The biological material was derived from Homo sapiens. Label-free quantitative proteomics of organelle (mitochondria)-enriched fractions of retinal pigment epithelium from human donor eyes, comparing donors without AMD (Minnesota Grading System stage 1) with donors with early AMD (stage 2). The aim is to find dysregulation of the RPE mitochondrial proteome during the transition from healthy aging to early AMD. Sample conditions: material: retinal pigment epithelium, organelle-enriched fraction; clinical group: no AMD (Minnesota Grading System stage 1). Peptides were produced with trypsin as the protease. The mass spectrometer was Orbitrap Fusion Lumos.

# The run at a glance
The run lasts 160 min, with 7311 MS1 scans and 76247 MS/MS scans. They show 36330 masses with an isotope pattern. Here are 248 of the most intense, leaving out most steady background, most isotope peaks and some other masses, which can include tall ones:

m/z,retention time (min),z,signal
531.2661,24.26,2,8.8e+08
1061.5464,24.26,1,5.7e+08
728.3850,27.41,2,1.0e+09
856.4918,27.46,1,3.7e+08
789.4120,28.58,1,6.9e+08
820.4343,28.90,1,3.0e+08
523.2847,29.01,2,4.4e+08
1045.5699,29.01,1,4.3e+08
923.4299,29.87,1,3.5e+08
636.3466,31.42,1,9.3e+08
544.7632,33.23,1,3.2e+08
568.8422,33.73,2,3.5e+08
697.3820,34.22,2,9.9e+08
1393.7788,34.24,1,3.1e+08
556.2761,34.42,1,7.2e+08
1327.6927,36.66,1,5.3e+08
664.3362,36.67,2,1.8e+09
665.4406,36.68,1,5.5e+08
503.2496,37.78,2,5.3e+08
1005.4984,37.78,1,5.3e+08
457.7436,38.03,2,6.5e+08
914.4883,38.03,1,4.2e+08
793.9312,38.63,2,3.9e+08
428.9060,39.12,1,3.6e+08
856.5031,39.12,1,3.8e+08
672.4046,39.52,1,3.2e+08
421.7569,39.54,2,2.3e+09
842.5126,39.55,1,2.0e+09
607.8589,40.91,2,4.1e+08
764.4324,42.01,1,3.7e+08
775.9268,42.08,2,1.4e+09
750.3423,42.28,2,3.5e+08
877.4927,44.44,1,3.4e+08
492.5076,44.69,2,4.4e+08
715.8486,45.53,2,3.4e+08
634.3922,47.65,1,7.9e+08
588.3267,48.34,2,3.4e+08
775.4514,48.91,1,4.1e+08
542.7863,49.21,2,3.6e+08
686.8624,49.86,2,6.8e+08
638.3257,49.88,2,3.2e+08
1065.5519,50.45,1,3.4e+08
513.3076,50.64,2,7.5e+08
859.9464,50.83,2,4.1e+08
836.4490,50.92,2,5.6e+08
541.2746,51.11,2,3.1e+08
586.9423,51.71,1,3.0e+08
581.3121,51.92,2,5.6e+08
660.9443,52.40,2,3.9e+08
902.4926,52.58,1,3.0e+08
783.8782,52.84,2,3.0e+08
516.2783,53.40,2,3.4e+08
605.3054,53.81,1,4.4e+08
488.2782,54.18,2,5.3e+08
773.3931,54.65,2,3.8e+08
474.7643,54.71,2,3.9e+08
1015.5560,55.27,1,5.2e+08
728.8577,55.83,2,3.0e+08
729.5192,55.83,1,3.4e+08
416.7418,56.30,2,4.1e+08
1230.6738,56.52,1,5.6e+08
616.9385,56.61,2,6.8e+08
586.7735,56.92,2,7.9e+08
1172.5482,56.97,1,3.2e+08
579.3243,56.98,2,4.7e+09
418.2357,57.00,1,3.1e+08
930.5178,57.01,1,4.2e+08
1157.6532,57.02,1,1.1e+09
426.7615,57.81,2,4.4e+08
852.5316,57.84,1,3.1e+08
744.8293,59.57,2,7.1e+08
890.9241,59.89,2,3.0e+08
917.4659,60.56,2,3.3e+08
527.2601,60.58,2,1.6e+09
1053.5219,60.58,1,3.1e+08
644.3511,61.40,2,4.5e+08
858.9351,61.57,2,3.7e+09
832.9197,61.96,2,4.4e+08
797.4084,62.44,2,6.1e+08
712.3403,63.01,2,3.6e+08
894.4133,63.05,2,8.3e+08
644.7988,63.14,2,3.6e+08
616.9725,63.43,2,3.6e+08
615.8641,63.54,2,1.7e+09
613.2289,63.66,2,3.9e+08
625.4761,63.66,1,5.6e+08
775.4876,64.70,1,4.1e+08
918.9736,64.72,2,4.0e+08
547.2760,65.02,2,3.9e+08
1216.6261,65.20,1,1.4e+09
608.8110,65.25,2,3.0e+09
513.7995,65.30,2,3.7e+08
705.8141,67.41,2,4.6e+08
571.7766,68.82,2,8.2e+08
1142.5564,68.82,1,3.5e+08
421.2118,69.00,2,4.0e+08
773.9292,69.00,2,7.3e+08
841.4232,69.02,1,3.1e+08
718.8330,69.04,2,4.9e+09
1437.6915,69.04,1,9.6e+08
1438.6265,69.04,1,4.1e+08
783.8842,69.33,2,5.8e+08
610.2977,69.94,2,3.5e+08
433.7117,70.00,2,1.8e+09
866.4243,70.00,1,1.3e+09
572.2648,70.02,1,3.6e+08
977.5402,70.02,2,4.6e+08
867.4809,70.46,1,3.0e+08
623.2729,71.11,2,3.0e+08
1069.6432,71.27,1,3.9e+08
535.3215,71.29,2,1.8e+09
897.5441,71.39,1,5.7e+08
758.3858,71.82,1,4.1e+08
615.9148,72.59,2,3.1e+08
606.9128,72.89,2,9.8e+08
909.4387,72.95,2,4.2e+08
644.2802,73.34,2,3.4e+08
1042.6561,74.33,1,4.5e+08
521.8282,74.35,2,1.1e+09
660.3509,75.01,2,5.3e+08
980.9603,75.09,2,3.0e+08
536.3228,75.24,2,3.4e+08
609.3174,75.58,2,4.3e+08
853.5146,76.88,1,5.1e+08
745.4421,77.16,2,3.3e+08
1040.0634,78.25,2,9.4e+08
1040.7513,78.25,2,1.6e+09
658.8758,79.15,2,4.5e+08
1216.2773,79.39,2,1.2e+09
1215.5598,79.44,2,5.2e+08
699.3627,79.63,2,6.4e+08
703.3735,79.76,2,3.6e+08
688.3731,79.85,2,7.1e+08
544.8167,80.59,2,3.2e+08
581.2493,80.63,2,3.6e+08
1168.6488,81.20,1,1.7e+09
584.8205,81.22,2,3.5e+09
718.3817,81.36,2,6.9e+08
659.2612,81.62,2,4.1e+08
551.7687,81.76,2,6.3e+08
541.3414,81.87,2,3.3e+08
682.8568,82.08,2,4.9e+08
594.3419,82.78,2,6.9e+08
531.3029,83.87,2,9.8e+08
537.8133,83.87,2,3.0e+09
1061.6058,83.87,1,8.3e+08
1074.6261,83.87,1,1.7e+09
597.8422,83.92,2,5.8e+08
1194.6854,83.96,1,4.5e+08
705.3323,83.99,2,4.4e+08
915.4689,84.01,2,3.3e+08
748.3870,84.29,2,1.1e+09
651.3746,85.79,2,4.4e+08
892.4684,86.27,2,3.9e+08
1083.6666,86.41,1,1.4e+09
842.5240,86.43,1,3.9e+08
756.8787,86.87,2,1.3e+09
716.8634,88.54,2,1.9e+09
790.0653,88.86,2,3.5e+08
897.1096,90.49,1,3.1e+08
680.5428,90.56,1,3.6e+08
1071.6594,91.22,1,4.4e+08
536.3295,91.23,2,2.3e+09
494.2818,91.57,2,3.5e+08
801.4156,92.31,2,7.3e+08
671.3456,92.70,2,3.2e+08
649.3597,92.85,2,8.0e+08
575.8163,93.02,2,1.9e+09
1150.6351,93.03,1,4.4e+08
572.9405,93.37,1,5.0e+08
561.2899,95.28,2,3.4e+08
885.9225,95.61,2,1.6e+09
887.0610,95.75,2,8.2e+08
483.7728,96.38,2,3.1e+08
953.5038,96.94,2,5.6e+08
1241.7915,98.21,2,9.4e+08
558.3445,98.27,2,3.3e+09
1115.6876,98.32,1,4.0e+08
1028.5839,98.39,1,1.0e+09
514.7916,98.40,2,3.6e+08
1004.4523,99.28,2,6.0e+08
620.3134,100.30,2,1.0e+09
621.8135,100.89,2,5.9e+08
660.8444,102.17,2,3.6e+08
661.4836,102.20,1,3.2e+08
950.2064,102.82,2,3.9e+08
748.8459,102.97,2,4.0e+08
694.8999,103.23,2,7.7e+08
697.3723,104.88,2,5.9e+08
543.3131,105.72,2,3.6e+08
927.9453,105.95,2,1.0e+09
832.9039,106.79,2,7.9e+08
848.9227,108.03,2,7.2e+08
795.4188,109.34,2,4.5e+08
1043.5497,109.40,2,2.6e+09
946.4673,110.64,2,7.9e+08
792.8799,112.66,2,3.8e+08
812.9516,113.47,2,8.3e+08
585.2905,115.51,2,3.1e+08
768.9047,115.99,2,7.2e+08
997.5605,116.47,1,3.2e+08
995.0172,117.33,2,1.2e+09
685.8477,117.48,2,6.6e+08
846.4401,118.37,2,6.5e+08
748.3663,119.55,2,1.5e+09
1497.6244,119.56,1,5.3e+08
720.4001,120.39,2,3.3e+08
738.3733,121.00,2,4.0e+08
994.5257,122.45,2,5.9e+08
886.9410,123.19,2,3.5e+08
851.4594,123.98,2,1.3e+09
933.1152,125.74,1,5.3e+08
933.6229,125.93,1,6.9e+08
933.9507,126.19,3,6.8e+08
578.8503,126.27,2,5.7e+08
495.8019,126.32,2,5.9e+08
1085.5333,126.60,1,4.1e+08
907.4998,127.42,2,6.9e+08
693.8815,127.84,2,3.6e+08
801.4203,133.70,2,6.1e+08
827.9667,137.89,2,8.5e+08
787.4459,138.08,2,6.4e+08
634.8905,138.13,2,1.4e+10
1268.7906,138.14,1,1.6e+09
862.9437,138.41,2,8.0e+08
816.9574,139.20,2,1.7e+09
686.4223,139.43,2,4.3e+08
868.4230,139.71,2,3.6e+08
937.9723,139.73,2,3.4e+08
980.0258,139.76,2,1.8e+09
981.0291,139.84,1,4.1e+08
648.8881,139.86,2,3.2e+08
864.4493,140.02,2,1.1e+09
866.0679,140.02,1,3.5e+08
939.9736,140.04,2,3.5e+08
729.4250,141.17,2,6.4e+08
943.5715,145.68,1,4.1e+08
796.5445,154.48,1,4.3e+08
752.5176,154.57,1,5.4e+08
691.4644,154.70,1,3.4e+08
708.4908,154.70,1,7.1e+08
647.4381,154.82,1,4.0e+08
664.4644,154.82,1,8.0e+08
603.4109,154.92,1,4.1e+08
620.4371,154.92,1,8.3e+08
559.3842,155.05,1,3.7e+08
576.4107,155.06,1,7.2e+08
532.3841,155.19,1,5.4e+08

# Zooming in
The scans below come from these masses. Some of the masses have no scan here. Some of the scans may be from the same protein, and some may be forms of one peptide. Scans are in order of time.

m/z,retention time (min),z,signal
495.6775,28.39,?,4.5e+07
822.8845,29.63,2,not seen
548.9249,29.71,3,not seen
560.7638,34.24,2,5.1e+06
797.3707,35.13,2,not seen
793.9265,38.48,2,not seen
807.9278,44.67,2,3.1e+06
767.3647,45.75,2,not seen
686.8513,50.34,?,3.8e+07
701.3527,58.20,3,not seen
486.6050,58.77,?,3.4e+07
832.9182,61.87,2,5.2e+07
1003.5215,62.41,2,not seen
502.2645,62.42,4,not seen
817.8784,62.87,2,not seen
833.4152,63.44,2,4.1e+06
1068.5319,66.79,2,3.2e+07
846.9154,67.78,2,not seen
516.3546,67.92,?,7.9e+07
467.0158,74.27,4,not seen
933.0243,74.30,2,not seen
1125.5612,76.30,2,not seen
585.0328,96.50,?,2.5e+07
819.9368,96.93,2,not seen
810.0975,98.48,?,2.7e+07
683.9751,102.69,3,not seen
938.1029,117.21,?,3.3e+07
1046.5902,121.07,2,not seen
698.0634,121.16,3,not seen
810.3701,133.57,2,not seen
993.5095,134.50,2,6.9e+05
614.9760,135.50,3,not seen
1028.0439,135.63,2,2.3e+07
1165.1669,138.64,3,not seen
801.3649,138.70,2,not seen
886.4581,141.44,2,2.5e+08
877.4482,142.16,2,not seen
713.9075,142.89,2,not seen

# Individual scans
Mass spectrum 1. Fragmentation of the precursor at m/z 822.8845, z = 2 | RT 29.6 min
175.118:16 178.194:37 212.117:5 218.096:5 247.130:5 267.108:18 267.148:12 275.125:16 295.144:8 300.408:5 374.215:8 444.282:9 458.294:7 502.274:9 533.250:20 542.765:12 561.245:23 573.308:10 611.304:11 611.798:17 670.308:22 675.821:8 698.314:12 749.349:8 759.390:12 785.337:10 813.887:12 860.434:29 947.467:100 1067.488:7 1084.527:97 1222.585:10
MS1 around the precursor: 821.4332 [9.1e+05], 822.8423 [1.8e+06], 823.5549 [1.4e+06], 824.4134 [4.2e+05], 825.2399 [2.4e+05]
Fragment annotation:
- 175.12: y1
- 374.22: y3
- 502.27: y4
- 573.31: y5
- 759.39: y6
- 860.43: y7
- 947.47: y8
- 1084.53: y9
- 542.77: y9(2+)
- 611.30: y10(2+)
- 675.82: y11(2+)
- 749.35: y12(2+)
- 295.14: b2
- 561.25: b4
- 698.31: b5
- 785.34: b6
- 1067.49: y9-NH3
- 267.15: a2
- 533.25: a4
- 670.31: a5
- 813.89: p-H2O(2+)
- 247.13: internal HH-CO
- 267.11: internal EH
- 275.13: internal HH
Proposed sequence: FFEHHSTWAQAQR, near certain, 99%
From: C-type mannose receptor 2 (MRC2, Q9UBG0)

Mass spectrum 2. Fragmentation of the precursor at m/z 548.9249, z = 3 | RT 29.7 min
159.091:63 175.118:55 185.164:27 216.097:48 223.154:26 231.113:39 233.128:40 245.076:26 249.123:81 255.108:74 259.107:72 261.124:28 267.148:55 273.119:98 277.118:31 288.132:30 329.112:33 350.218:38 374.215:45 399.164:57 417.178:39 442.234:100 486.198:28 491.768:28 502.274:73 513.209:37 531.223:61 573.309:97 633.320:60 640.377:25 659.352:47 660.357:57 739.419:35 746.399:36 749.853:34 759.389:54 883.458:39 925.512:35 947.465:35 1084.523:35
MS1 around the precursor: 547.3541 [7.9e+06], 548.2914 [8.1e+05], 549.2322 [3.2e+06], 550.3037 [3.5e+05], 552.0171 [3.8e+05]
The same neutral mass as scan 1, at another charge and at about the same time. The peaks in common include that scan's y1, y3, y4, y5, y6, y8 and y9.
Fragment annotation:
- 175.12: y1
- 374.22: y3
- 502.27: y4
- 573.31: y5
- 759.39: y6
- 947.47: y8
- 1084.52: y9
- 267.15: a2
- 159.09: imm W
Proposed sequence: FFEHHSTWAQAQR, near certain, 99%
From: C-type mannose receptor 2 (MRC2, Q9UBG0)

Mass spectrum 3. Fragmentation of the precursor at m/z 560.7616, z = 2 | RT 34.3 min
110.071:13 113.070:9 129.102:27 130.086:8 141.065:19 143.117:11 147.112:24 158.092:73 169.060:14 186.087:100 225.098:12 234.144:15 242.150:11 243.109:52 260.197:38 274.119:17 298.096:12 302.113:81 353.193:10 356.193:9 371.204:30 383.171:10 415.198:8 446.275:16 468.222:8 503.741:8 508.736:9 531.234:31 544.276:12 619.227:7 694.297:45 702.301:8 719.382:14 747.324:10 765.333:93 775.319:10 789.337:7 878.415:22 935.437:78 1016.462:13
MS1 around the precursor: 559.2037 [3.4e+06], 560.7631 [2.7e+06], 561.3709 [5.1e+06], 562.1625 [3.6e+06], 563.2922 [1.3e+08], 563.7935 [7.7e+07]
Fragment annotation:
- 147.11: y1
- 234.14: y2
- 371.20: y3
- 531.23: y4
- 694.30: y5
- 765.33: y6
- 383.17: y6(2+)
- 878.42: y7
- 935.44: y8
- 468.22: y8(2+)
- 503.74: y9(2+)
- 186.09: b2
- 243.11: b3
- 356.19: b4
- 129.10: y1-H2O
- 130.09: y1-NH3
- 353.19: y3-H2O
- 747.32: y6-H2O
- 169.06: b2-NH3
- 225.10: b3-H2O
- 158.09: a2
- 242.15: internal AGL
- 298.10: internal C[Carbamidomethyl]H
- 110.07: imm H
Proposed sequence: NAGLAYC[Carbamidomethyl]HSK, near certain, 99%
From: Retinol dehydrogenase 11 (RDH11, Q8TC12)

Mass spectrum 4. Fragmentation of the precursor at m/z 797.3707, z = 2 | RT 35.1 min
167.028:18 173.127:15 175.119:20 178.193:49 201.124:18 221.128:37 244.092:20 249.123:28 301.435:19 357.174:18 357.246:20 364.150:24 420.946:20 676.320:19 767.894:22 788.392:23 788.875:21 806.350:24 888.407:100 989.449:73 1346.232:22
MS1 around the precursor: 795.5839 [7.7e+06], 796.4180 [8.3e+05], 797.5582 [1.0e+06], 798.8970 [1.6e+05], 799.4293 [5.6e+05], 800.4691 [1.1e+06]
Fragment annotation:
- 175.12: y1
- 676.32: y5
- 888.41: y7
- 989.45: y8
- 249.12: b2
- 364.15: b3
- 221.13: a2
- 244.09: internal DQ
- 357.17: internal DQL
Proposed sequence: TFDQLTPDES[Formyl]KER, very likely, 85%
From: Reticulocalbin-1 (RCN1, Q15293)

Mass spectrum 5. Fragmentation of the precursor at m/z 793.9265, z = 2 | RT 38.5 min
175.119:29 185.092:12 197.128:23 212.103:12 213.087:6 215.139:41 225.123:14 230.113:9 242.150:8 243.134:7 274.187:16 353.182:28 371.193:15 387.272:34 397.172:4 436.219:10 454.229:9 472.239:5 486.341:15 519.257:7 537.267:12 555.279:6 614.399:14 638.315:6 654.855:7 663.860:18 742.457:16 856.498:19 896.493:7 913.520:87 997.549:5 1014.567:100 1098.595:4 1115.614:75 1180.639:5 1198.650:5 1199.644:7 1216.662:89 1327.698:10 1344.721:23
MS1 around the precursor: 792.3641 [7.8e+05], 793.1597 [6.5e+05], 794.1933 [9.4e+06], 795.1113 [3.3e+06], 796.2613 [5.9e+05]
Fragment annotation:
- 175.12: y1
- 274.19: y2
- 387.27: y3
- 486.34: y4
- 614.40: y5
- 742.46: y6
- 856.50: y7
- 913.52: y8
- 1014.57: y9
- 1115.61: y10
- 1216.66: y11
- 1344.72: y12
- 243.13: b2
- 371.19: b3
- 472.24: b4
- 896.49: y8-NH3
- 997.55: y9-NH3
- 1098.60: y10-NH3
- 1198.65: y11-H2O
- 1199.64: y11-NH3
- 1327.70: y12-NH3
- 663.86: y12-H2O(2+)
- 225.12: b2-H2O
- 353.18: b3-H2O
- 454.23: b4-H2O
- 555.28: b5-H2O
- 215.14: a2
- 212.10: internal QT-H2O
- 230.11: internal QT
- 242.15: internal IQ
Proposed sequence: EIQTTTGNQQVLVR, near certain, 99%
From: Retinol dehydrogenase 11 (RDH11, Q8TC12)

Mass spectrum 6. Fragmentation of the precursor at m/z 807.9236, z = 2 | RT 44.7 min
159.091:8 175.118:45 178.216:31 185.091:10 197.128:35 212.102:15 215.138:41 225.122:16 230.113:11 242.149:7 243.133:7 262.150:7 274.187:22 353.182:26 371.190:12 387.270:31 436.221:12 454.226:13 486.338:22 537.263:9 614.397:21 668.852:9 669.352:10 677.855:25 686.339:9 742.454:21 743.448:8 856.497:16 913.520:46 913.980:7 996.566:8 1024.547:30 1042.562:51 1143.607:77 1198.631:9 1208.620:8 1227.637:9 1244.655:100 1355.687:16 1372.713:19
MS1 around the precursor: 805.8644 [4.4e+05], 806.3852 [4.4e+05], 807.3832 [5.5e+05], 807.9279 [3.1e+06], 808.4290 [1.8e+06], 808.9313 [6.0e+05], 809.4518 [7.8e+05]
Compared with scan 5, this peptide measures about 27.99 Da heavier. Shared peaks include that scan's y1, y2, y3, y4, y5, y6, y7 and y8. Moved by the same mass: that scan's y9 to 1042.56, y10 to 1143.61, y11 to 1244.66, y12 to 1372.71.
Fragment annotation:
- 175.12: y1
- 274.19: y2
- 387.27: y3
- 486.34: y4
- 614.40: y5
- 742.45: y6
- 856.50: y7
- 913.52: y8
- 1042.56: y9
- 1143.61: y10
- 1244.66: y11
- 1372.71: y12
- 243.13: b2
- 371.19: b3
- 1024.55: y9-H2O
- 1227.64: y11-NH3
- 1355.69: y12-NH3
- 677.86: y12-H2O(2+)
- 225.12: b2-H2O
- 353.18: b3-H2O
- 454.23: b4-H2O
- 215.14: a2
- 212.10: internal QT-H2O
- 230.11: internal QT
- 242.15: internal IQ
Proposed sequence: EIQTTT[Formyl]GNQQVLVR, very likely, 90%
From: Retinol dehydrogenase 11 (RDH11, Q8TC12)

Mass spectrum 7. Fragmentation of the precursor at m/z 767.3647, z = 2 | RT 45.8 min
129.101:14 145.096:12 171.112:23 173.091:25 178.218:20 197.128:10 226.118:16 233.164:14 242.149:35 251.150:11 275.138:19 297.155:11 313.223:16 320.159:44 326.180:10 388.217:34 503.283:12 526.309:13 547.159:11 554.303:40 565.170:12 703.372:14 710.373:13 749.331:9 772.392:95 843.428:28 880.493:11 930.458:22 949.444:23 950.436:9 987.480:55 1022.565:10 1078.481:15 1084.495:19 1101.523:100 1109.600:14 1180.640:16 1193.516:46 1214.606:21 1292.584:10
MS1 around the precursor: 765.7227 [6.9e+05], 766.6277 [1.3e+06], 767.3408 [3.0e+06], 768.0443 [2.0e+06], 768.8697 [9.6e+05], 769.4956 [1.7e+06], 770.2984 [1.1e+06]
Fragment annotation:
- 749.33: y6
- 949.44: y8
- 1078.48: y9
- 1193.52: y10
- 1292.58: y11
- 171.11: b2
- 242.15: b3
- 129.10: y1-H2O
Proposed sequence: LGAVDESLS[Formyl]EETQK, long shot, 25%; or LGAVDESLSEET[Formyl]QK, long shot, 10%
From: ERO1-like protein alpha (ERO1A, Q96HE7), if the peptide is right

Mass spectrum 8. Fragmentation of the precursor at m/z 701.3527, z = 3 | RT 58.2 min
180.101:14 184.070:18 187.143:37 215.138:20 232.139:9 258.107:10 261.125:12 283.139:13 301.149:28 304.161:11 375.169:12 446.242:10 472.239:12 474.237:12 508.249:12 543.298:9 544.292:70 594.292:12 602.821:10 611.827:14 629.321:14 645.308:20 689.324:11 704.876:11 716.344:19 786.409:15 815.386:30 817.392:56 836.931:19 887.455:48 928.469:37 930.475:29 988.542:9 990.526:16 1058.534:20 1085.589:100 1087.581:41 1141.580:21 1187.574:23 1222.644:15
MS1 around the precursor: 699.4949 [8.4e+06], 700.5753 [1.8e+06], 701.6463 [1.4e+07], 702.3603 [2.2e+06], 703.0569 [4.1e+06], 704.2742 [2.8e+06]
Fragment annotation:
- 988.54: y9
- 1085.59: y10
- 543.30: y10(2+)
- 1222.64: y11
- 611.83: y11(2+)
- 704.88: y13(2+)
- 786.41: y14(2+)
- 836.93: y15(2+)
- 301.15: b4
- 602.82: y11-H2O(2+)
- 184.07: b3-H2O
- 283.14: b4-H2O
Proposed sequence: GSGVT[Formyl]TYSVHPGTVQSELVR, long shot, 25%; or GS[Formyl]GVTTYSVHPGTVQSELVR, long shot, 10%
From: Retinol dehydrogenase 11 (RDH11, Q8TC12), if the peptide is right

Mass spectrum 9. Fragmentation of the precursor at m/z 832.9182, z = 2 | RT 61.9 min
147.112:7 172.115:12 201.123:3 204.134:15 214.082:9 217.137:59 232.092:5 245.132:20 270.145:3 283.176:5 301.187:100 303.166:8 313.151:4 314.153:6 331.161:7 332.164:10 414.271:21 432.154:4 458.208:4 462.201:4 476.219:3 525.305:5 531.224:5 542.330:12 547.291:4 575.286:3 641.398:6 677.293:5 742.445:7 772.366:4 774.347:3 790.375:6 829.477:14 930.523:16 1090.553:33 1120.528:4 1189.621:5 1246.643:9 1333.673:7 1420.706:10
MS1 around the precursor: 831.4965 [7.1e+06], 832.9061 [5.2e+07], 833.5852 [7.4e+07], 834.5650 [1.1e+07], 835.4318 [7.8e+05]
Fragment annotation:
- 147.11: y1
- 204.13: y2
- 301.19: y3
- 414.27: y4
- 542.33: y5
- 641.40: y6
- 742.45: y7
- 829.48: y8
- 930.52: y9
- 1090.55: y10
- 1189.62: y11
- 1246.64: y12
- 1333.67: y13
- 1420.71: y14
- 245.13: b2
- 332.16: b3
- 476.22: b5
- 575.29: b6
- 283.18: y3-H2O
- 525.31: y5-NH3
- 314.15: b3-H2O
- 458.21: b5-H2O
- 217.14: a2
- 547.29: a6
- 201.12: internal LS
- 214.08: internal SSG-H2O
- 232.09: internal SSG
- 331.16: internal SSGV
Proposed sequence: MLSSGVC[Carbamidomethyl]TSTVQLPGK, near certain, 99%
From: Retinol dehydrogenase 11 (RDH11, Q8TC12)

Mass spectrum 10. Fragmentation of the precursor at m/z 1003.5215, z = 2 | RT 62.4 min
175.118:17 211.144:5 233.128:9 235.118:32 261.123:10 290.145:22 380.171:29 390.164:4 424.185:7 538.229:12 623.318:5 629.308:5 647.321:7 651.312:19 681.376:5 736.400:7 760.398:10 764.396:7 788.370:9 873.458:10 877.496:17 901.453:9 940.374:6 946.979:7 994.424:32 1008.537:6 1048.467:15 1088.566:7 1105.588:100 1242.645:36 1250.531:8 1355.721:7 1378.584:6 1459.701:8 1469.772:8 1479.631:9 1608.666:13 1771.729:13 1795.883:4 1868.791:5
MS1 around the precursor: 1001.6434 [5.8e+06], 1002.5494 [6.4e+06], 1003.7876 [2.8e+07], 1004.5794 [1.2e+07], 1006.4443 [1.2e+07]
Fragment annotation:
- 175.12: y1
- 681.38: y5
- 877.50: y7
- 1008.54: y8
- 1105.59: y9
- 1242.65: y10
- 1355.72: y11
- 1469.77: y12
- 1795.88: y14
- 946.98: y15(2+)
- 211.14: b2
- 651.31: b5
- 764.40: b6
- 901.45: b7
- 1088.57: y9-NH3
- 623.32: a5
- 736.40: a6
- 873.46: a7
- 233.13: internal PY-CO
- 235.12: internal HP
- 261.12: internal PY
- 424.19: internal PYY
- 538.23: internal PYYN
- 788.37: internal PYYNIH
Proposed sequence: IPYYNIHPMPVHLQQR, near certain, 99%
From: GDH/6PGL endoplasmic bifunctional protein (H6PD, O95479)

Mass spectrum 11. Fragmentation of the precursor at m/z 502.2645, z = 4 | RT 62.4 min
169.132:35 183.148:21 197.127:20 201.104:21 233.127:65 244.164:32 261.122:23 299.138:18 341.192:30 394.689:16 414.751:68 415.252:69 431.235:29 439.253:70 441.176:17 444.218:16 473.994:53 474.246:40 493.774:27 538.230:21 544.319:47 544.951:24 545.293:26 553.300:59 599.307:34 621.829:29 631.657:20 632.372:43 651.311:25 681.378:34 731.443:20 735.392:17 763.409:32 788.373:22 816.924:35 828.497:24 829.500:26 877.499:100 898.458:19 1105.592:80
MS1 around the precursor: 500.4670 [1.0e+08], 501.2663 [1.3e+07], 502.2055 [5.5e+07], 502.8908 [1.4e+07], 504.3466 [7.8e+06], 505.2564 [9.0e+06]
Same neutral mass as scan 10, in a different charge state and at about the same time. The peaks in common include that scan's b5, y5, y7 and y9.
Fragment annotation:
- 431.24: y3
- 544.32: y4
- 681.38: y5
- 341.19: y5(2+)
- 877.50: y7
- 439.25: y7(2+)
- 1105.59: y9
- 553.30: y9(2+)
- 621.83: y10(2+)
- 735.39: y12(2+)
- 816.92: y13(2+)
- 544.95: y13(3+)
- 898.46: y14(2+)
- 599.31: y14(3+)
- 631.66: y15(3+)
- 473.99: y15(4+)
- 651.31: b5
- 183.15: a2
- 169.13: internal PV-CO
- 197.13: internal PV
- 233.13: internal PY-CO
- 261.12: internal PY
- 441.18: internal YYN
- 538.23: internal PYYN
- 788.37: internal PYYNIH
- 474.25: y15(4+) iso1
Proposed sequence: IPYYNIHPMPVHLQQR, near certain, 99%
From: GDH/6PGL endoplasmic bifunctional protein (H6PD, O95479)

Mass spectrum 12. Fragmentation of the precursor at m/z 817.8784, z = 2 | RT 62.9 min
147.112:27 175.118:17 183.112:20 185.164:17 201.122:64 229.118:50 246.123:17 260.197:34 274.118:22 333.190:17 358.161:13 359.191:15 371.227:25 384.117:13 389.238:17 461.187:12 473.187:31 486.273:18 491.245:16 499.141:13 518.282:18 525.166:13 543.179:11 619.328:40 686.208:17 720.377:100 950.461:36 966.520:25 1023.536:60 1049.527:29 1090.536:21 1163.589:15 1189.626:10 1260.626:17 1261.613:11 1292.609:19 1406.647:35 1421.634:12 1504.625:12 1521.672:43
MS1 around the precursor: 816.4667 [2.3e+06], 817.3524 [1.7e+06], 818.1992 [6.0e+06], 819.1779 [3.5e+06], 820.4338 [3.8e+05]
Fragment annotation:
- 147.11: y1
- 260.20: y2
- 389.24: y3
- 518.28: y4
- 619.33: y5
- 720.38: y6
- 966.52: y8
- 1023.54: y9
- 1292.61: y12
- 1406.65: y13
- 1521.67: y14
- 229.12: b2
- 371.23: y3-H2O
- 1504.63: y14-NH3
- 201.12: a2
- 384.12: internal DND[Dehydrated]G
- 461.19: internal TTEE
Proposed sequence: IDND[Dehydrated]GDGFVTTEELK, toss-up, 45%; or IDNDGD[Dehydrated]GFVTTEELK, toss-up, 40%
From: Reticulocalbin-1 (RCN1, Q15293)

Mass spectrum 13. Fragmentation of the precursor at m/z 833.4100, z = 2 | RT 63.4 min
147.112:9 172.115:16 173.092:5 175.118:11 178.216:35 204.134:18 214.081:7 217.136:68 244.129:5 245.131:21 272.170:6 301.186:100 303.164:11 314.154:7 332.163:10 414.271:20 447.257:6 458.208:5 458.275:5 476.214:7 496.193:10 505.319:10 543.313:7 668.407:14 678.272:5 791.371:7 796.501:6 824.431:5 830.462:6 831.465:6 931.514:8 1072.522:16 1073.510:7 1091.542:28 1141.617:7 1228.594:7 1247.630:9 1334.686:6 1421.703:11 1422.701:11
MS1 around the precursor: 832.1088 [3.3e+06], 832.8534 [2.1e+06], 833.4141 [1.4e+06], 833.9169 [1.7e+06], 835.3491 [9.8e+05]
Relative to scan 9, the neutral mass is about 0.98 Da heavier. Shared peaks include that scan's b2, b3, b5, y1, y2, y3 and y4. Moved by the same mass: scan 9's y5 to 543.31, y8 to 830.46, y9 to 931.51, y10 to 1091.54, y12 to 1247.63.
Fragment annotation:
- 147.11: y1
- 204.13: y2
- 301.19: y3
- 414.27: y4
- 543.31: y5
- 830.46: y8
- 931.51: y9
- 1091.54: y10
- 1247.63: y12
- 1421.70: y14
- 245.13: b2
- 332.16: b3
- 476.21: b5
- 314.15: b3-H2O
- 458.21: b5-H2O
- 217.14: a2
- 244.13: internal SGV
- 831.47: y8 iso1
- 1422.70: y14 iso1
Proposed sequence: MLSSGVC[Carbamidomethyl]TSTVQ[Deamidated]LPGK, near certain, 99%
From: Retinol dehydrogenase 11 (RDH11, Q8TC12)

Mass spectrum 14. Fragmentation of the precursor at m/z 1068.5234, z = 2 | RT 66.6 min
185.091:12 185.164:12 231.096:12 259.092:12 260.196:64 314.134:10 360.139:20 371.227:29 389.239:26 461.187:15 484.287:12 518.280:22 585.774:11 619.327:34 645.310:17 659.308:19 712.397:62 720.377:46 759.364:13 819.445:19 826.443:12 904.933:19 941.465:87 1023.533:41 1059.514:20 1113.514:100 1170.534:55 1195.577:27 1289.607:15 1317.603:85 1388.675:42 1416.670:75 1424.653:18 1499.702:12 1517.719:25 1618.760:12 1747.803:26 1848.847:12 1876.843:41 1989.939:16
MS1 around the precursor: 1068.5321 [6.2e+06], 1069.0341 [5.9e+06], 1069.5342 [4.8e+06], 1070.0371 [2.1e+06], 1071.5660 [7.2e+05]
Fragment annotation:
- 260.20: y2
- 389.24: y3
- 518.28: y4
- 619.33: y5
- 720.38: y6
- 819.45: y7
- 1023.53: y9
- 1195.58: y11
- 1424.65: y13
- 904.93: y16(2+)
- 484.29: b4
- 712.40: b6
- 826.44: b7
- 941.47: b8
- 1113.51: b10
- 1170.53: b11
- 585.77: b11(2+)
- 1317.60: b12
- 659.31: b12(2+)
- 1416.67: b13
- 1517.72: b14
- 759.36: b14(2+)
- 1618.76: b15
- 1747.80: b16
- 1876.84: b17
- 1989.94: b18
- 371.23: y3-H2O
- 1499.70: b14-H2O
- 185.16: a2
- 1289.61: a12
- 1388.68: a13
- 1848.85: a17
- 1059.51: p-H2O(2+)
- 231.10: internal TE
- 259.09: internal EE
- 360.14: internal TEE
- 461.19: internal TTEE
Proposed sequence: IVDRIDNDGDGFVTTEELK, near certain, 99%
From: Reticulocalbin-1 (RCN1, Q15293)

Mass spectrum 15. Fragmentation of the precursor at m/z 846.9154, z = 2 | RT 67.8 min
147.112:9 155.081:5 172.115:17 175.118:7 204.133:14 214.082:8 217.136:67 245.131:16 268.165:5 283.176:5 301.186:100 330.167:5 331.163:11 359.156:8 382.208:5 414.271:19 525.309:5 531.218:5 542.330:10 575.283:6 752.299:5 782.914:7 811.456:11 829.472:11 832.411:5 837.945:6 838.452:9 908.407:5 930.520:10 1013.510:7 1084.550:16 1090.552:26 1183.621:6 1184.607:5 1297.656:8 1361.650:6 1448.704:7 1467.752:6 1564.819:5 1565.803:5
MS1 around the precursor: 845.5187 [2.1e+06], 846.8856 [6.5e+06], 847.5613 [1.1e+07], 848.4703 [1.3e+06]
Relative to scan 9, this peptide measures about 27.99 Da heavier. Shared peaks include that scan's y1, y2, y3, y4, y5, y8, y9 and y10. Shifted by that mass: scan 9's y13 to 1361.65, y14 to 1448.70.
Fragment annotation:
- 147.11: y1
- 204.13: y2
- 301.19: y3
- 414.27: y4
- 542.33: y5
- 829.47: y8
- 930.52: y9
- 1090.55: y10
- 1361.65: y13
- 1448.70: y14
- 245.13: b2
- 283.18: y3-H2O
- 525.31: y5-NH3
- 811.46: y8-H2O
- 217.14: a2
- 155.08: internal PG
- 268.17: internal LPG
- 359.16: internal SS[Formyl]GV
Proposed sequence: MLSS[Formyl]GVC[Carbamidomethyl]TSTVQLPGK, likely, 75%; or MLS[Formyl]SGVC[Carbamidomethyl]TSTVQLPGK, long shot, 15%
From: Retinol dehydrogenase 11 (RDH11, Q8TC12)

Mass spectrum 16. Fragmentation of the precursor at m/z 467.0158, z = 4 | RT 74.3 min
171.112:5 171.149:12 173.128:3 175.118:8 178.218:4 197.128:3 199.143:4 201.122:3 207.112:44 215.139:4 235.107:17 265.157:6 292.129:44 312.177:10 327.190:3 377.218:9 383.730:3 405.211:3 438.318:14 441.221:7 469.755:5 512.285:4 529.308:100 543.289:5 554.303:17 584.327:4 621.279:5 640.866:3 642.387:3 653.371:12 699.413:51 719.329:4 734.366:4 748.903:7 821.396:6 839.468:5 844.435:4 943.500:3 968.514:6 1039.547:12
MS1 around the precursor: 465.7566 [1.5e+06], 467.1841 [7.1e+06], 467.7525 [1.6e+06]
Fragment annotation:
- 175.12: y1
- 312.18: y2
- 441.22: y3
- 554.30: y4
- 653.37: y5
- 327.19: y5(2+)
- 839.47: y7
- 968.51: y8
- 1039.55: y9
- 584.33: y10(2+)
- 640.87: y11(2+)
- 748.90: y13(2+)
- 171.11: b2
Proposed sequence: GLVVTDLKAESVVLEHR, near certain, 99%
From: Chitinase domain-containing protein 1 (CHID1, Q9BWS9)
Apparently also in the isolation window: SFGLPSIGR, 2+, precursor 467.26. Ions: b2 235.11, b3 292.13, b4 405.21, y5 529.31, y6 642.39, y7 699.41

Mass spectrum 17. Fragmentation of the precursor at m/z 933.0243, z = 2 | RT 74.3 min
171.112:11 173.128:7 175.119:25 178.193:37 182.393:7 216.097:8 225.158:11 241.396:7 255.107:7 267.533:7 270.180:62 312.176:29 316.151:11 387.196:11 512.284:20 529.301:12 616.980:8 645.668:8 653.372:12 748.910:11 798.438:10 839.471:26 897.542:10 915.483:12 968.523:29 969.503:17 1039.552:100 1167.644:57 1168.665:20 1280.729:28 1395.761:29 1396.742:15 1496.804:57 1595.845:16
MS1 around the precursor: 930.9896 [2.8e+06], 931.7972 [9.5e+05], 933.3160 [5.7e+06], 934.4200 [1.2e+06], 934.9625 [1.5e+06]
Same neutral mass as scan 16, in a different charge state and at about the same time. Recurring here: scan 16's b2, y1, y2, y5, y7, y8, y9 and y13(2+).
Fragment annotation:
- 175.12: y1
- 312.18: y2
- 653.37: y5
- 839.47: y7
- 968.52: y8
- 1039.55: y9
- 1167.64: y10
- 1280.73: y11
- 1395.76: y12
- 1496.80: y13
- 748.91: y13(2+)
- 798.44: y14(2+)
- 171.11: b2
- 270.18: b3
- 897.54: b9
- 316.15: internal VTD
Proposed sequence: GLVVTDLKAESVVLEHR, near certain, 99%
From: Chitinase domain-containing protein 1 (CHID1, Q9BWS9)

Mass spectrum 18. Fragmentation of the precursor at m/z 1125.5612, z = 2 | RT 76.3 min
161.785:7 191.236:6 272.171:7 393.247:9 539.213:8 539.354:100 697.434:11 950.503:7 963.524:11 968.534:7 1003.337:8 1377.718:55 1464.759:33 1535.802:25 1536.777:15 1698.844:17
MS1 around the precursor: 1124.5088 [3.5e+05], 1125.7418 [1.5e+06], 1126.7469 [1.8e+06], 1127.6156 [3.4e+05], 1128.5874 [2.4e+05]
Fragment annotation:
- 272.17: y2
- 697.43: y7
- 963.52: y9
- 1377.72: y13
- 1464.76: y14
- 1535.80: y15
- 1698.84: y16
Proposed sequence: YSTSLYASPSMVHEGVAVVPR, very likely, 90%
From: Serine/threonine-protein kinase/endoribonuclease IRE1 (ERN1, O75460)

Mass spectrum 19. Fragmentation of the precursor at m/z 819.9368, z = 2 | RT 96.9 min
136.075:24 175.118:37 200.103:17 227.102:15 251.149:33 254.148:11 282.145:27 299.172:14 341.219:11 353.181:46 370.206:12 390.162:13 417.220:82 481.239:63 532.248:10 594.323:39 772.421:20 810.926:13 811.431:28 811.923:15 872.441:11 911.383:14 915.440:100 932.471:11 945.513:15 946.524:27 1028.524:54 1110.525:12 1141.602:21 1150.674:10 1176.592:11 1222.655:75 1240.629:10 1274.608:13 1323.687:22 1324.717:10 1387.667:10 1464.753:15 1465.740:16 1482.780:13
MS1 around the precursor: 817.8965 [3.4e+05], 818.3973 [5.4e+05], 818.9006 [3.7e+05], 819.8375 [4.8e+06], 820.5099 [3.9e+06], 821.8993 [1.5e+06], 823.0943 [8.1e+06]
Fragment annotation:
- 175.12: y1
- 417.22: y3
- 532.25: y4
- 932.47: y7
- 282.15: b3
- 353.18: b4
- 481.24: b5
- 594.32: b6
- 1222.66: b11
- 1464.75: b13
- 915.44: y7-NH3
- 1028.52: y8-NH3
- 1141.60: y9-NH3
- 254.15: a3
- 810.93: p-H2O(2+)
- 811.43: p-NH3(2+)
- 200.10: internal AQ
- 299.17: internal VAQ
- 370.21: internal AVAQ
Proposed sequence: [Gln->pyro-Glu]-QAVAQILPFRDQNR, near certain, 99%
From: GDH/6PGL endoplasmic bifunctional protein (H6PD, O95479)

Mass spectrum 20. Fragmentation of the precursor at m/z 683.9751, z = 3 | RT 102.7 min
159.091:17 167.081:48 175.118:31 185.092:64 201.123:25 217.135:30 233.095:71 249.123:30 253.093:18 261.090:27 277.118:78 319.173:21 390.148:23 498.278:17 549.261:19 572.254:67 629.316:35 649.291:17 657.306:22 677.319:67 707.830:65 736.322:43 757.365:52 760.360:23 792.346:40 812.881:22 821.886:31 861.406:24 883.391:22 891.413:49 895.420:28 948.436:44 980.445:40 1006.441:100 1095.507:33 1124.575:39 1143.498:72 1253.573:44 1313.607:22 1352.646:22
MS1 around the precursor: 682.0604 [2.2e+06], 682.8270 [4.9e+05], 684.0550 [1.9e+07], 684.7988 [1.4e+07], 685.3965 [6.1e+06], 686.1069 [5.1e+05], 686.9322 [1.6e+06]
Fragment annotation:
- 175.12: y1
- 549.26: y4
- 677.32: y5
- 792.35: y6
- 891.41: y7
- 1006.44: y8
- 1143.50: y9
- 572.25: y9(2+)
- 1313.61: y11
- 657.31: y11(2+)
- 707.83: y12(2+)
- 757.37: y13(2+)
- 821.89: y14(2+)
- 895.42: y15(2+)
- 261.09: b2
- 812.88: y14-H2O(2+)
- 390.15: b3-H2O
- 233.10: a2
- 249.12: internal FE-CO
- 253.09: internal HD
- 277.12: internal FE
- 159.09: imm W
Proposed sequence: EMFEVTGLHDVDQGWMR, near certain, 99%
From: Chitinase domain-containing protein 1 (CHID1, Q9BWS9)
Apparently also in the isolation window: LSNTQGVVSAFSTMMSVHR, 3+, precursor 684.67. Ions: b2 201.12, y4 498.28, y5 629.32, y6 760.36, y7 861.41, y8 948.44, y9 1095.51, y11 1253.57, y12 1352.65

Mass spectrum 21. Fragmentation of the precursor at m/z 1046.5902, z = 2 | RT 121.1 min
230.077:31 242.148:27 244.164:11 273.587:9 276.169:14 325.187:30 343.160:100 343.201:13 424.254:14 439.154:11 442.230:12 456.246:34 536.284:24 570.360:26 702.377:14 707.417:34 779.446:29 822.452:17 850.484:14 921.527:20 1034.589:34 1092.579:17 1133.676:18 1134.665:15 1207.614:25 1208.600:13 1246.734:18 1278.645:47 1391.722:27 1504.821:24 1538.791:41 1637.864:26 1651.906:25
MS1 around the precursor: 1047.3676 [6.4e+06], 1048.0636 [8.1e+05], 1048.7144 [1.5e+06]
Fragment annotation:
- 570.36: y5
- 707.42: y6
- 822.45: y7
- 921.53: y8
- 1034.59: y9
- 1133.68: y10
- 1246.73: y11
- 242.15: b2
- 343.20: b3
- 325.19: b3-H2O
- 424.25: b4-H2O
- 1504.82: b13-H2O
Proposed sequence: IQTVFEQLVLVDHPNIVK, near certain, 99%
From: Nuclear receptor-binding protein 2 (NRBP2, Q9NSY0)
Apparently also in the isolation window: NDLIVFLADQNAPYFKPK, 2+, precursor 1047.05. Ions: b2 230.08, y2 244.16, b3 343.16, b4 456.25, b6 702.38, y6 779.45, y7 850.48, y9 1092.58, y10 1207.61, y11 1278.65, y12 1391.72, y13 1538.79, y14 1637.86

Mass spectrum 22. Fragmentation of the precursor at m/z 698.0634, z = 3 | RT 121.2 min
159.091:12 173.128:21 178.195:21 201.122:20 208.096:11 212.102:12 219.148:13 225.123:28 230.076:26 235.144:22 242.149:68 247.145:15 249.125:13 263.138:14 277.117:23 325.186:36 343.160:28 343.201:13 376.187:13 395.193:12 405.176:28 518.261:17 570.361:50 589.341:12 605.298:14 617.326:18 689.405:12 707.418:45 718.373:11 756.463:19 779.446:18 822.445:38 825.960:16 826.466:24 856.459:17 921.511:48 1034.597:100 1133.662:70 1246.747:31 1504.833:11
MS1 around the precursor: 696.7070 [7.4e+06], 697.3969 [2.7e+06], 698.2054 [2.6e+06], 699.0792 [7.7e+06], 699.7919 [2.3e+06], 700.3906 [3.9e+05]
Same neutral mass as scan 21, at another charge and at about the same time. The peaks in common include scan 21's b3, y5, y6, y7, y8, y9, y10 and y11.
Fragment annotation:
- 570.36: y5
- 707.42: y6
- 822.45: y7
- 921.51: y8
- 1034.60: y9
- 1133.66: y10
- 1246.75: y11
- 825.96: y14(2+)
- 242.15: b2
- 343.20: b3
- 718.37: b6
- 225.12: b2-NH3
- 325.19: b3-H2O
- 173.13: internal TV-CO
- 201.12: internal TV
- 212.10: internal PN
- 219.15: internal VF-CO
- 247.15: internal VF
- 249.13: internal FE-CO
- 277.12: internal FE
- 376.19: internal VFE
- 405.18: internal FEQ
- 518.26: internal FEQL
- 826.47: y14(2+) iso1
Proposed sequence: IQTVFEQLVLVDHPNIVK, near certain, 99%
From: Nuclear receptor-binding protein 2 (NRBP2, Q9NSY0)

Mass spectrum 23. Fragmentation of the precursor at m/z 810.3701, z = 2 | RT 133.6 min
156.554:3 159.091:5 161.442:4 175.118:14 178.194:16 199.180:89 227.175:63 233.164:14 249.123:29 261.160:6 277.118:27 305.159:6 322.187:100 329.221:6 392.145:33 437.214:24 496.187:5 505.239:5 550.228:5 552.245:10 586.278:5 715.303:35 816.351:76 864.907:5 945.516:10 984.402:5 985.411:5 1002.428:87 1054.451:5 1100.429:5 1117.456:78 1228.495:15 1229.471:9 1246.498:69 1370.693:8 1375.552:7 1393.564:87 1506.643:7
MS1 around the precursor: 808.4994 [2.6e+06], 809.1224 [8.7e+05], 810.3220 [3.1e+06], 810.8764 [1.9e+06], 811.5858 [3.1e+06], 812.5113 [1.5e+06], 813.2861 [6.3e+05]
Fragment annotation:
- 175.12: y1
- 322.19: y2
- 437.21: y3
- 552.25: y4
- 715.30: y5
- 816.35: y6
- 1002.43: y7
- 1117.46: y8
- 1246.50: y9
- 1393.56: y10
- 1506.64: y11
- 227.18: b2
- 305.16: y2-NH3
- 985.41: y7-NH3
- 1100.43: y8-NH3
- 550.23: y8-H2O(2+)
- 1228.50: y9-H2O
- 1229.47: y9-NH3
- 1375.55: y10-H2O
- 199.18: a2
- 233.16: internal LF-CO
- 249.12: internal FE-CO
- 261.16: internal LF
- 277.12: internal FE
- 392.15: internal FED
- 159.09: imm W
Proposed sequence: LLFEDWTYDDFR, near certain, 99%
From: Chitinase domain-containing protein 1 (CHID1, Q9BWS9)

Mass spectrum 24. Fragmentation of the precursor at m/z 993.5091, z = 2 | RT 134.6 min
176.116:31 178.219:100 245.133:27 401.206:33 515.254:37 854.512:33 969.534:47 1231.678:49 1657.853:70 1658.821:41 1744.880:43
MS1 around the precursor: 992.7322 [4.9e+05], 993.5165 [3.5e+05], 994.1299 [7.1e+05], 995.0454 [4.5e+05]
Fragment annotation:
- 515.25: y4
- 854.51: y7
- 969.53: y8
- 1231.68: y10
- 1657.85: y14
- 1744.88: y15
Proposed sequence: IQSPEAEYVDLLLNPER, very likely, 90%
From: ERO1-like protein alpha (ERO1A, Q96HE7)

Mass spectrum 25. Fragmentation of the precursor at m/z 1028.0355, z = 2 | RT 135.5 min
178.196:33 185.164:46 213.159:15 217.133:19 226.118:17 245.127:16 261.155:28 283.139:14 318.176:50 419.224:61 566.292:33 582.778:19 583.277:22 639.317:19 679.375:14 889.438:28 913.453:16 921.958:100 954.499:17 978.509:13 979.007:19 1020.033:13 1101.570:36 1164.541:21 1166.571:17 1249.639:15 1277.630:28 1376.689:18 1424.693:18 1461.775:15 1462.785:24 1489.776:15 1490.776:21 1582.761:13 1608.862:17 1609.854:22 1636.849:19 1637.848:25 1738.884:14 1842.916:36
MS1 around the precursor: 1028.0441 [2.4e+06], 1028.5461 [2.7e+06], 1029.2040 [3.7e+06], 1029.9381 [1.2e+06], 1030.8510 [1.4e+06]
Fragment annotation:
- 261.16: y2
- 318.18: y3
- 419.22: y4
- 566.29: y5
- 679.38: y6
- 954.50: y8
- 1166.57: y10
- 1842.92: y15
- 921.96: y15(2+)
- 978.51: y16(2+)
- 213.16: b2
- 1101.57: b9
- 1376.69: b11
- 1489.78: b12
- 1636.85: b13
- 913.45: y15-NH3(2+)
- 185.16: a2
- 1461.78: a12
- 217.13: internal PF-CO
- 245.13: internal PF
- 979.01: y16(2+) iso1
- 1462.79: a12 iso1
- 1490.78: b12 iso1
- 1637.85: b13 iso1
Proposed sequence: VLPFFERPDFQLFTGNK, near certain, 99%
From: ERO1-like protein alpha (ERO1A, Q96HE7)

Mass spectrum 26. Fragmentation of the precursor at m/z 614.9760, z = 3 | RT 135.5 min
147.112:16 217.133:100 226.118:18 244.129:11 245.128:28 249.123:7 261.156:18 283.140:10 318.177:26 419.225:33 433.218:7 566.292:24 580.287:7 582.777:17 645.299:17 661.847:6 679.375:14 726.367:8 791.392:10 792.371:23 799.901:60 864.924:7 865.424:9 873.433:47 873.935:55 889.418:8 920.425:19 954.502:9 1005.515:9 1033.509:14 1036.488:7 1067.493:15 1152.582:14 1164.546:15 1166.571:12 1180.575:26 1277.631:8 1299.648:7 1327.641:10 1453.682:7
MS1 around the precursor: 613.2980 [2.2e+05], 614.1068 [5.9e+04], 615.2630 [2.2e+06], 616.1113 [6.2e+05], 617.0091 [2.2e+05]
Compared with scan 25, the neutral mass is about 212.15 Da lighter. The peaks in common include scan 25's y2, y3, y4, y5, y6 and y8. Moved by the same mass: scan 25's b9 to 889.42 (b7 here), b11 to 1164.55 (b9 here), b12 to 1277.63 (b10 here).
Fragment annotation:
- 147.11: y1
- 261.16: y2
- 318.18: y3
- 419.23: y4
- 566.29: y5
- 679.38: y6
- 954.50: y8
- 661.85: y11(2+)
- 726.37: y12(2+)
- 799.90: y13(2+)
- 873.43: y14(2+)
- 245.13: b2
- 889.42: b7
- 1036.49: b8
- 1164.55: b9
- 582.78: b9(2+)
- 1277.63: b10
- 244.13: y2-NH3
- 791.39: y13-NH3(2+)
- 864.92: y14-NH3(2+)
- 217.13: a2
- 249.12: internal FT
- 433.22: internal FER
- 580.29: internal FFER
- 865.42: y14-NH3(2+) iso1
- 873.94: y14(2+) iso1
Proposed sequence: PFFERPDFQLFTGNK, near certain, 99%
From: ERO1-like protein alpha (ERO1A, Q96HE7)

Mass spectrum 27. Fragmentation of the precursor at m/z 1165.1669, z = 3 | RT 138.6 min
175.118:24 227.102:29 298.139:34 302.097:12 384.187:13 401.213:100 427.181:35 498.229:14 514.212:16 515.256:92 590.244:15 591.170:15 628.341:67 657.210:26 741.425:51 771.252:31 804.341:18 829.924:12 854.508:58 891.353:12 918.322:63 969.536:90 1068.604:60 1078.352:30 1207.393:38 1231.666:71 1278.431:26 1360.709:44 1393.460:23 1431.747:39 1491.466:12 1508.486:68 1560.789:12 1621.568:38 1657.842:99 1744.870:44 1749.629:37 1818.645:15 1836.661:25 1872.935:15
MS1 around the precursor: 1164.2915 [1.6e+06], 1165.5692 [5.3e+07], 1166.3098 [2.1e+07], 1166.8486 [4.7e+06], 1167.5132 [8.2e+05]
Relative to scan 24, the neutral mass is about 1507.48 Da heavier. The peaks in common include that scan's y4, y7, y8, y10, y14 and y15.
Fragment annotation:
- 175.12: y1
- 401.21: y3
- 515.26: y4
- 628.34: y5
- 741.43: y6
- 854.51: y7
- 969.54: y8
- 1068.60: y9
- 1231.67: y10
- 1360.71: y11
- 1431.75: y12
- 1560.79: y13
- 1657.84: y14
- 1744.87: y15
- 1872.94: y16
- 657.21: b6
- 771.25: b7
- 918.32: b8
- 1078.35: b9
- 1207.39: b10
- 1278.43: b11
- 1393.46: b12
- 1508.49: b13
- 1621.57: b14
- 1749.63: b15
- 1836.66: b16
- 384.19: y3-NH3
- 498.23: y4-NH3
- 1491.47: b13-NH3
- 1818.65: b16-H2O
- 227.10: internal PE
- 298.14: internal PEA
- 302.10: internal ADD
- 427.18: internal PEAE
- 590.24: internal PEAEY
Proposed sequence: HDDSSDNFC[Carbamidomethyl]EADDIQSPEAEYVDLLLNPER, near certain, 99%
From: ERO1-like protein alpha (ERO1A, Q96HE7)

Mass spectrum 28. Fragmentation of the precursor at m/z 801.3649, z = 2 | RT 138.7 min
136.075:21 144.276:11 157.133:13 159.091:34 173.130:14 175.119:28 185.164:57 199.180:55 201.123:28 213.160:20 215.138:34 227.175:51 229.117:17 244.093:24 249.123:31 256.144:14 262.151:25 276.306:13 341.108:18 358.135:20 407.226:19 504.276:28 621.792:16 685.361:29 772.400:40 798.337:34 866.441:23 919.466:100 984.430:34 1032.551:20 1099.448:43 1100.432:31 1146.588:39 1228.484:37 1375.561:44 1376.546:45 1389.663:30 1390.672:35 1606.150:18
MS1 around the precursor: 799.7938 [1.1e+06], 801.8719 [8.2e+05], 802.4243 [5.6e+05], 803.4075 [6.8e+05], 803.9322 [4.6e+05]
Fragment annotation:
- 175.12: y1
- 798.34: y6
- 984.43: y7
- 1099.45: y8
- 1228.48: y9
- 1375.56: y10
- 227.18: b2
- 199.18: a2
- 136.08: imm Y
- 159.09: imm W
Proposed sequence: LLFEDWTYD[Dehydrated]DFR, long shot, 35%; or LLFEDWTYDD[Dehydrated]FR, long shot, 35%; or LLFEDWT[Dehydrated]YDDFR, long shot, 15%
From: Chitinase domain-containing protein 1 (CHID1, Q9BWS9)

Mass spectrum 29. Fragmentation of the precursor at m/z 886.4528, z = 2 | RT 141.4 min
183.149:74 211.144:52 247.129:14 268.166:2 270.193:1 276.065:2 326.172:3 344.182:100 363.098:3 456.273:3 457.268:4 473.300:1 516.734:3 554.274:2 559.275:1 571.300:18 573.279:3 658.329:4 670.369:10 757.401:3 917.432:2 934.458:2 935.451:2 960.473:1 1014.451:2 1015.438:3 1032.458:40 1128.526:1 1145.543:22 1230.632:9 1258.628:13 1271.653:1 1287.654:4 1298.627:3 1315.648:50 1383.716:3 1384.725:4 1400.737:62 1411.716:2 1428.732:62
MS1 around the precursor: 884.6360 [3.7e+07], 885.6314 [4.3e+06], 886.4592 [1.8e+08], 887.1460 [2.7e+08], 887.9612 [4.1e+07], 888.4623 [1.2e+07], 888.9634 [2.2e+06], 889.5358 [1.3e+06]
Fragment annotation:
- 247.13: y2
- 344.18: y3
- 457.27: y4
- 270.19: b2
- 456.27: b3
- 571.30: b4
- 670.37: b5
- 757.40: b6
- 917.43: b7
- 1032.46: b8
- 516.73: b8(2+)
- 1145.54: b9
- 573.28: b9(2+)
- 1258.63: b10
- 1315.65: b11
- 658.33: b11(2+)
- 1428.73: b12
- 326.17: y3-H2O
- 554.27: b4-NH3
- 1014.45: b8-H2O
- 1015.44: b8-NH3
- 1128.53: b9-NH3
- 1298.63: b11-NH3
- 1411.72: b12-NH3
- 1230.63: a10
- 1287.65: a11
- 1400.74: a12
- 183.15: internal LP-CO
- 211.14: internal LP
- 268.17: internal GLP
- 276.07: internal C[Carbamidomethyl]D
- 363.10: internal SC[Carbamidomethyl]D
Proposed sequence: RLWDVSC[Carbamidomethyl]DLLGLPID, near certain, 99%
From: Retinol dehydrogenase 11 (RDH11, Q8TC12)

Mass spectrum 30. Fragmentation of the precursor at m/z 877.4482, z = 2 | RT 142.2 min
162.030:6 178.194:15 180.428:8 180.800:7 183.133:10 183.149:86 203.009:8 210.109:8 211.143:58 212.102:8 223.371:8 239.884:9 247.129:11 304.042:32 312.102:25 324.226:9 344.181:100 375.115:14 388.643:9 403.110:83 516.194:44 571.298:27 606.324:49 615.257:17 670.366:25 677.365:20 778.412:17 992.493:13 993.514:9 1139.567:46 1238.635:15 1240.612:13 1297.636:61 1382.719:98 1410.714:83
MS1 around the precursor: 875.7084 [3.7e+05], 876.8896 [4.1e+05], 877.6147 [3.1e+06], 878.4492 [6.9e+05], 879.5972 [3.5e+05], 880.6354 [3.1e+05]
Fragment annotation:
- 247.13: y2
- 344.18: y3
- 571.30: b4
- 670.37: b5
- 1240.61: b10
- 1297.64: b11
- 1410.71: b12
- 1382.72: a12
- 324.23: internal LPI
Proposed sequence: RLWDVSC[Carbamidomethyl]D[Dehydrated]LLGLPID, long shot, 30%; or RLWDVS[Dehydrated]C[Carbamidomethyl]DLLGLPID, long shot, 10%
From: Retinol dehydrogenase 11 (RDH11, Q8TC12), if the peptide is right

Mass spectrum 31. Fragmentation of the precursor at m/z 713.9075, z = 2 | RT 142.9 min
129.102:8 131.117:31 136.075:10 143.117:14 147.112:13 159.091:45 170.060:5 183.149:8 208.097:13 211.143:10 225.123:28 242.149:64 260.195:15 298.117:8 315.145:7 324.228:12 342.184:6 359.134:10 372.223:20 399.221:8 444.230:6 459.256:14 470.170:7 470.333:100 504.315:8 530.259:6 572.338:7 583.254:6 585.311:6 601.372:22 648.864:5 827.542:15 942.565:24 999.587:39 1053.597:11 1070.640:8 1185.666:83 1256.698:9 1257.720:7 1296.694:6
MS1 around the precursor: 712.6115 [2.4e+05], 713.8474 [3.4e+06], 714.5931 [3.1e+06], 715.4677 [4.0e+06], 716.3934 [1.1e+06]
Fragment annotation:
- 147.11: y1
- 260.20: y2
- 470.33: y4
- 601.37: y5
- 827.54: y7
- 942.57: y8
- 999.59: y9
- 1185.67: y10
- 242.15: b2
- 129.10: y1-H2O
- 1296.69: y11-NH3
- 225.12: b2-NH3
- 583.25: b5-NH3
- 183.15: internal PL-CO
- 211.14: internal PL
- 315.15: internal QW
- 324.23: internal PLL
- 342.18: internal LMP
- 359.13: internal WGD
- 399.22: internal GDIL
- 159.09: imm W
Proposed sequence: LQWGDILMPLLK, near certain, 99%
From: Glucoside xylosyltransferase 1 (GXYLT1, Q4G148)

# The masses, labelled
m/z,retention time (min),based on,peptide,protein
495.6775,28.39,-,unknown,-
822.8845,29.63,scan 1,FFEHHSTWAQAQR,MRC2
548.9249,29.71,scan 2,FFEHHSTWAQAQR,MRC2
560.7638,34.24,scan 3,NAGLAYC[Carbamidomethyl]HSK,RDH11
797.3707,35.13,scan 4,TFDQLTPDES[Formyl]KER,RCN1
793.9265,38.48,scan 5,EIQTTTGNQQVLVR,RDH11
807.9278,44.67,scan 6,EIQTTT[Formyl]GNQQVLVR,RDH11
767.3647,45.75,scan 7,LGAVDESLS[Formyl]EETQK (only a guess),"ERO1A, if the peptide is right"
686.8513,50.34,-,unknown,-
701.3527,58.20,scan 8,GSGVT[Formyl]TYSVHPGTVQSELVR (only a guess),"RDH11, if the peptide is right"
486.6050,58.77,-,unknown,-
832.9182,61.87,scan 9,MLSSGVC[Carbamidomethyl]TSTVQLPGK,RDH11
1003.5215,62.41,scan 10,IPYYNIHPMPVHLQQR,H6PD
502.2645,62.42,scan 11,IPYYNIHPMPVHLQQR,H6PD
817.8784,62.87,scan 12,IDND[Dehydrated]GDGFVTTEELK (site uncertain),RCN1
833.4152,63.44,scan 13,MLSSGVC[Carbamidomethyl]TSTVQ[Deamidated]LPGK,RDH11
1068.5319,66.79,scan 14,IVDRIDNDGDGFVTTEELK,RCN1
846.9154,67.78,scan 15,MLSS[Formyl]GVC[Carbamidomethyl]TSTVQLPGK (site uncertain),RDH11
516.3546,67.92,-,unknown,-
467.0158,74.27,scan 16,GLVVTDLKAESVVLEHR,CHID1
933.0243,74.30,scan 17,GLVVTDLKAESVVLEHR,CHID1
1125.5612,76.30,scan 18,YSTSLYASPSMVHEGVAVVPR,ERN1
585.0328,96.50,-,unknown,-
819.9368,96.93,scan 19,[Gln->pyro-Glu]-QAVAQILPFRDQNR,H6PD
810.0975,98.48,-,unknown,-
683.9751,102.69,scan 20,EMFEVTGLHDVDQGWMR,CHID1
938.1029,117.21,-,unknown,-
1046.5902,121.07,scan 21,IQTVFEQLVLVDHPNIVK,NRBP2
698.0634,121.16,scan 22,IQTVFEQLVLVDHPNIVK,NRBP2
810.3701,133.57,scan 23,LLFEDWTYDDFR,CHID1
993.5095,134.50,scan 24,IQSPEAEYVDLLLNPER,ERO1A
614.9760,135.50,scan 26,PFFERPDFQLFTGNK,ERO1A
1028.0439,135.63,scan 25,VLPFFERPDFQLFTGNK,ERO1A
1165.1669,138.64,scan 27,HDDSSDNFC[Carbamidomethyl]EADDIQSPEAEYVDLLLNPER,ERO1A
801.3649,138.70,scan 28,LLFEDWTYD[Dehydrated]DFR (site uncertain),CHID1
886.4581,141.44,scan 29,RLWDVSC[Carbamidomethyl]DLLGLPID,RDH11
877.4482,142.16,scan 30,RLWDVSC[Carbamidomethyl]D[Dehydrated]LLGLPID (only a guess),"RDH11, if the peptide is right"
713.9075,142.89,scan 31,LQWGDILMPLLK,GXYLT1

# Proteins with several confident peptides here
- Scans 3, 5, 6, 9, 13, 15 and 29: 4 peptides of Retinol dehydrogenase 11 (RDH11, Q8TC12). These scans cover residues 27-42, 84-97, 197-206 and 304-318 of its 318 residues. Scans 8 and 30 may belong here too.
- Scans 4, 12 and 14: 3 peptides of Reticulocalbin-1 (RCN1, Q15293). These scans cover residues 71-83 and 87-105 of its 331 residues.
- Scans 10, 11 and 19: 2 peptides of GDH/6PGL endoplasmic bifunctional protein (H6PD, O95479). These scans cover residues 209-222 and 646-661 of its 791 residues.
- Scans 16, 17, 20, 23 and 28: 3 peptides of Chitinase domain-containing protein 1 (CHID1, Q9BWS9). These scans cover residues 49-65, 119-135 and 150-161 of its 393 residues.
- Scans 24, 25, 26 and 27: 4 peptides of ERO1-like protein alpha (ERO1A, Q96HE7). These scans cover residues 158-187 and 318-334 of its 468 residues. Scan 7 may belong here too.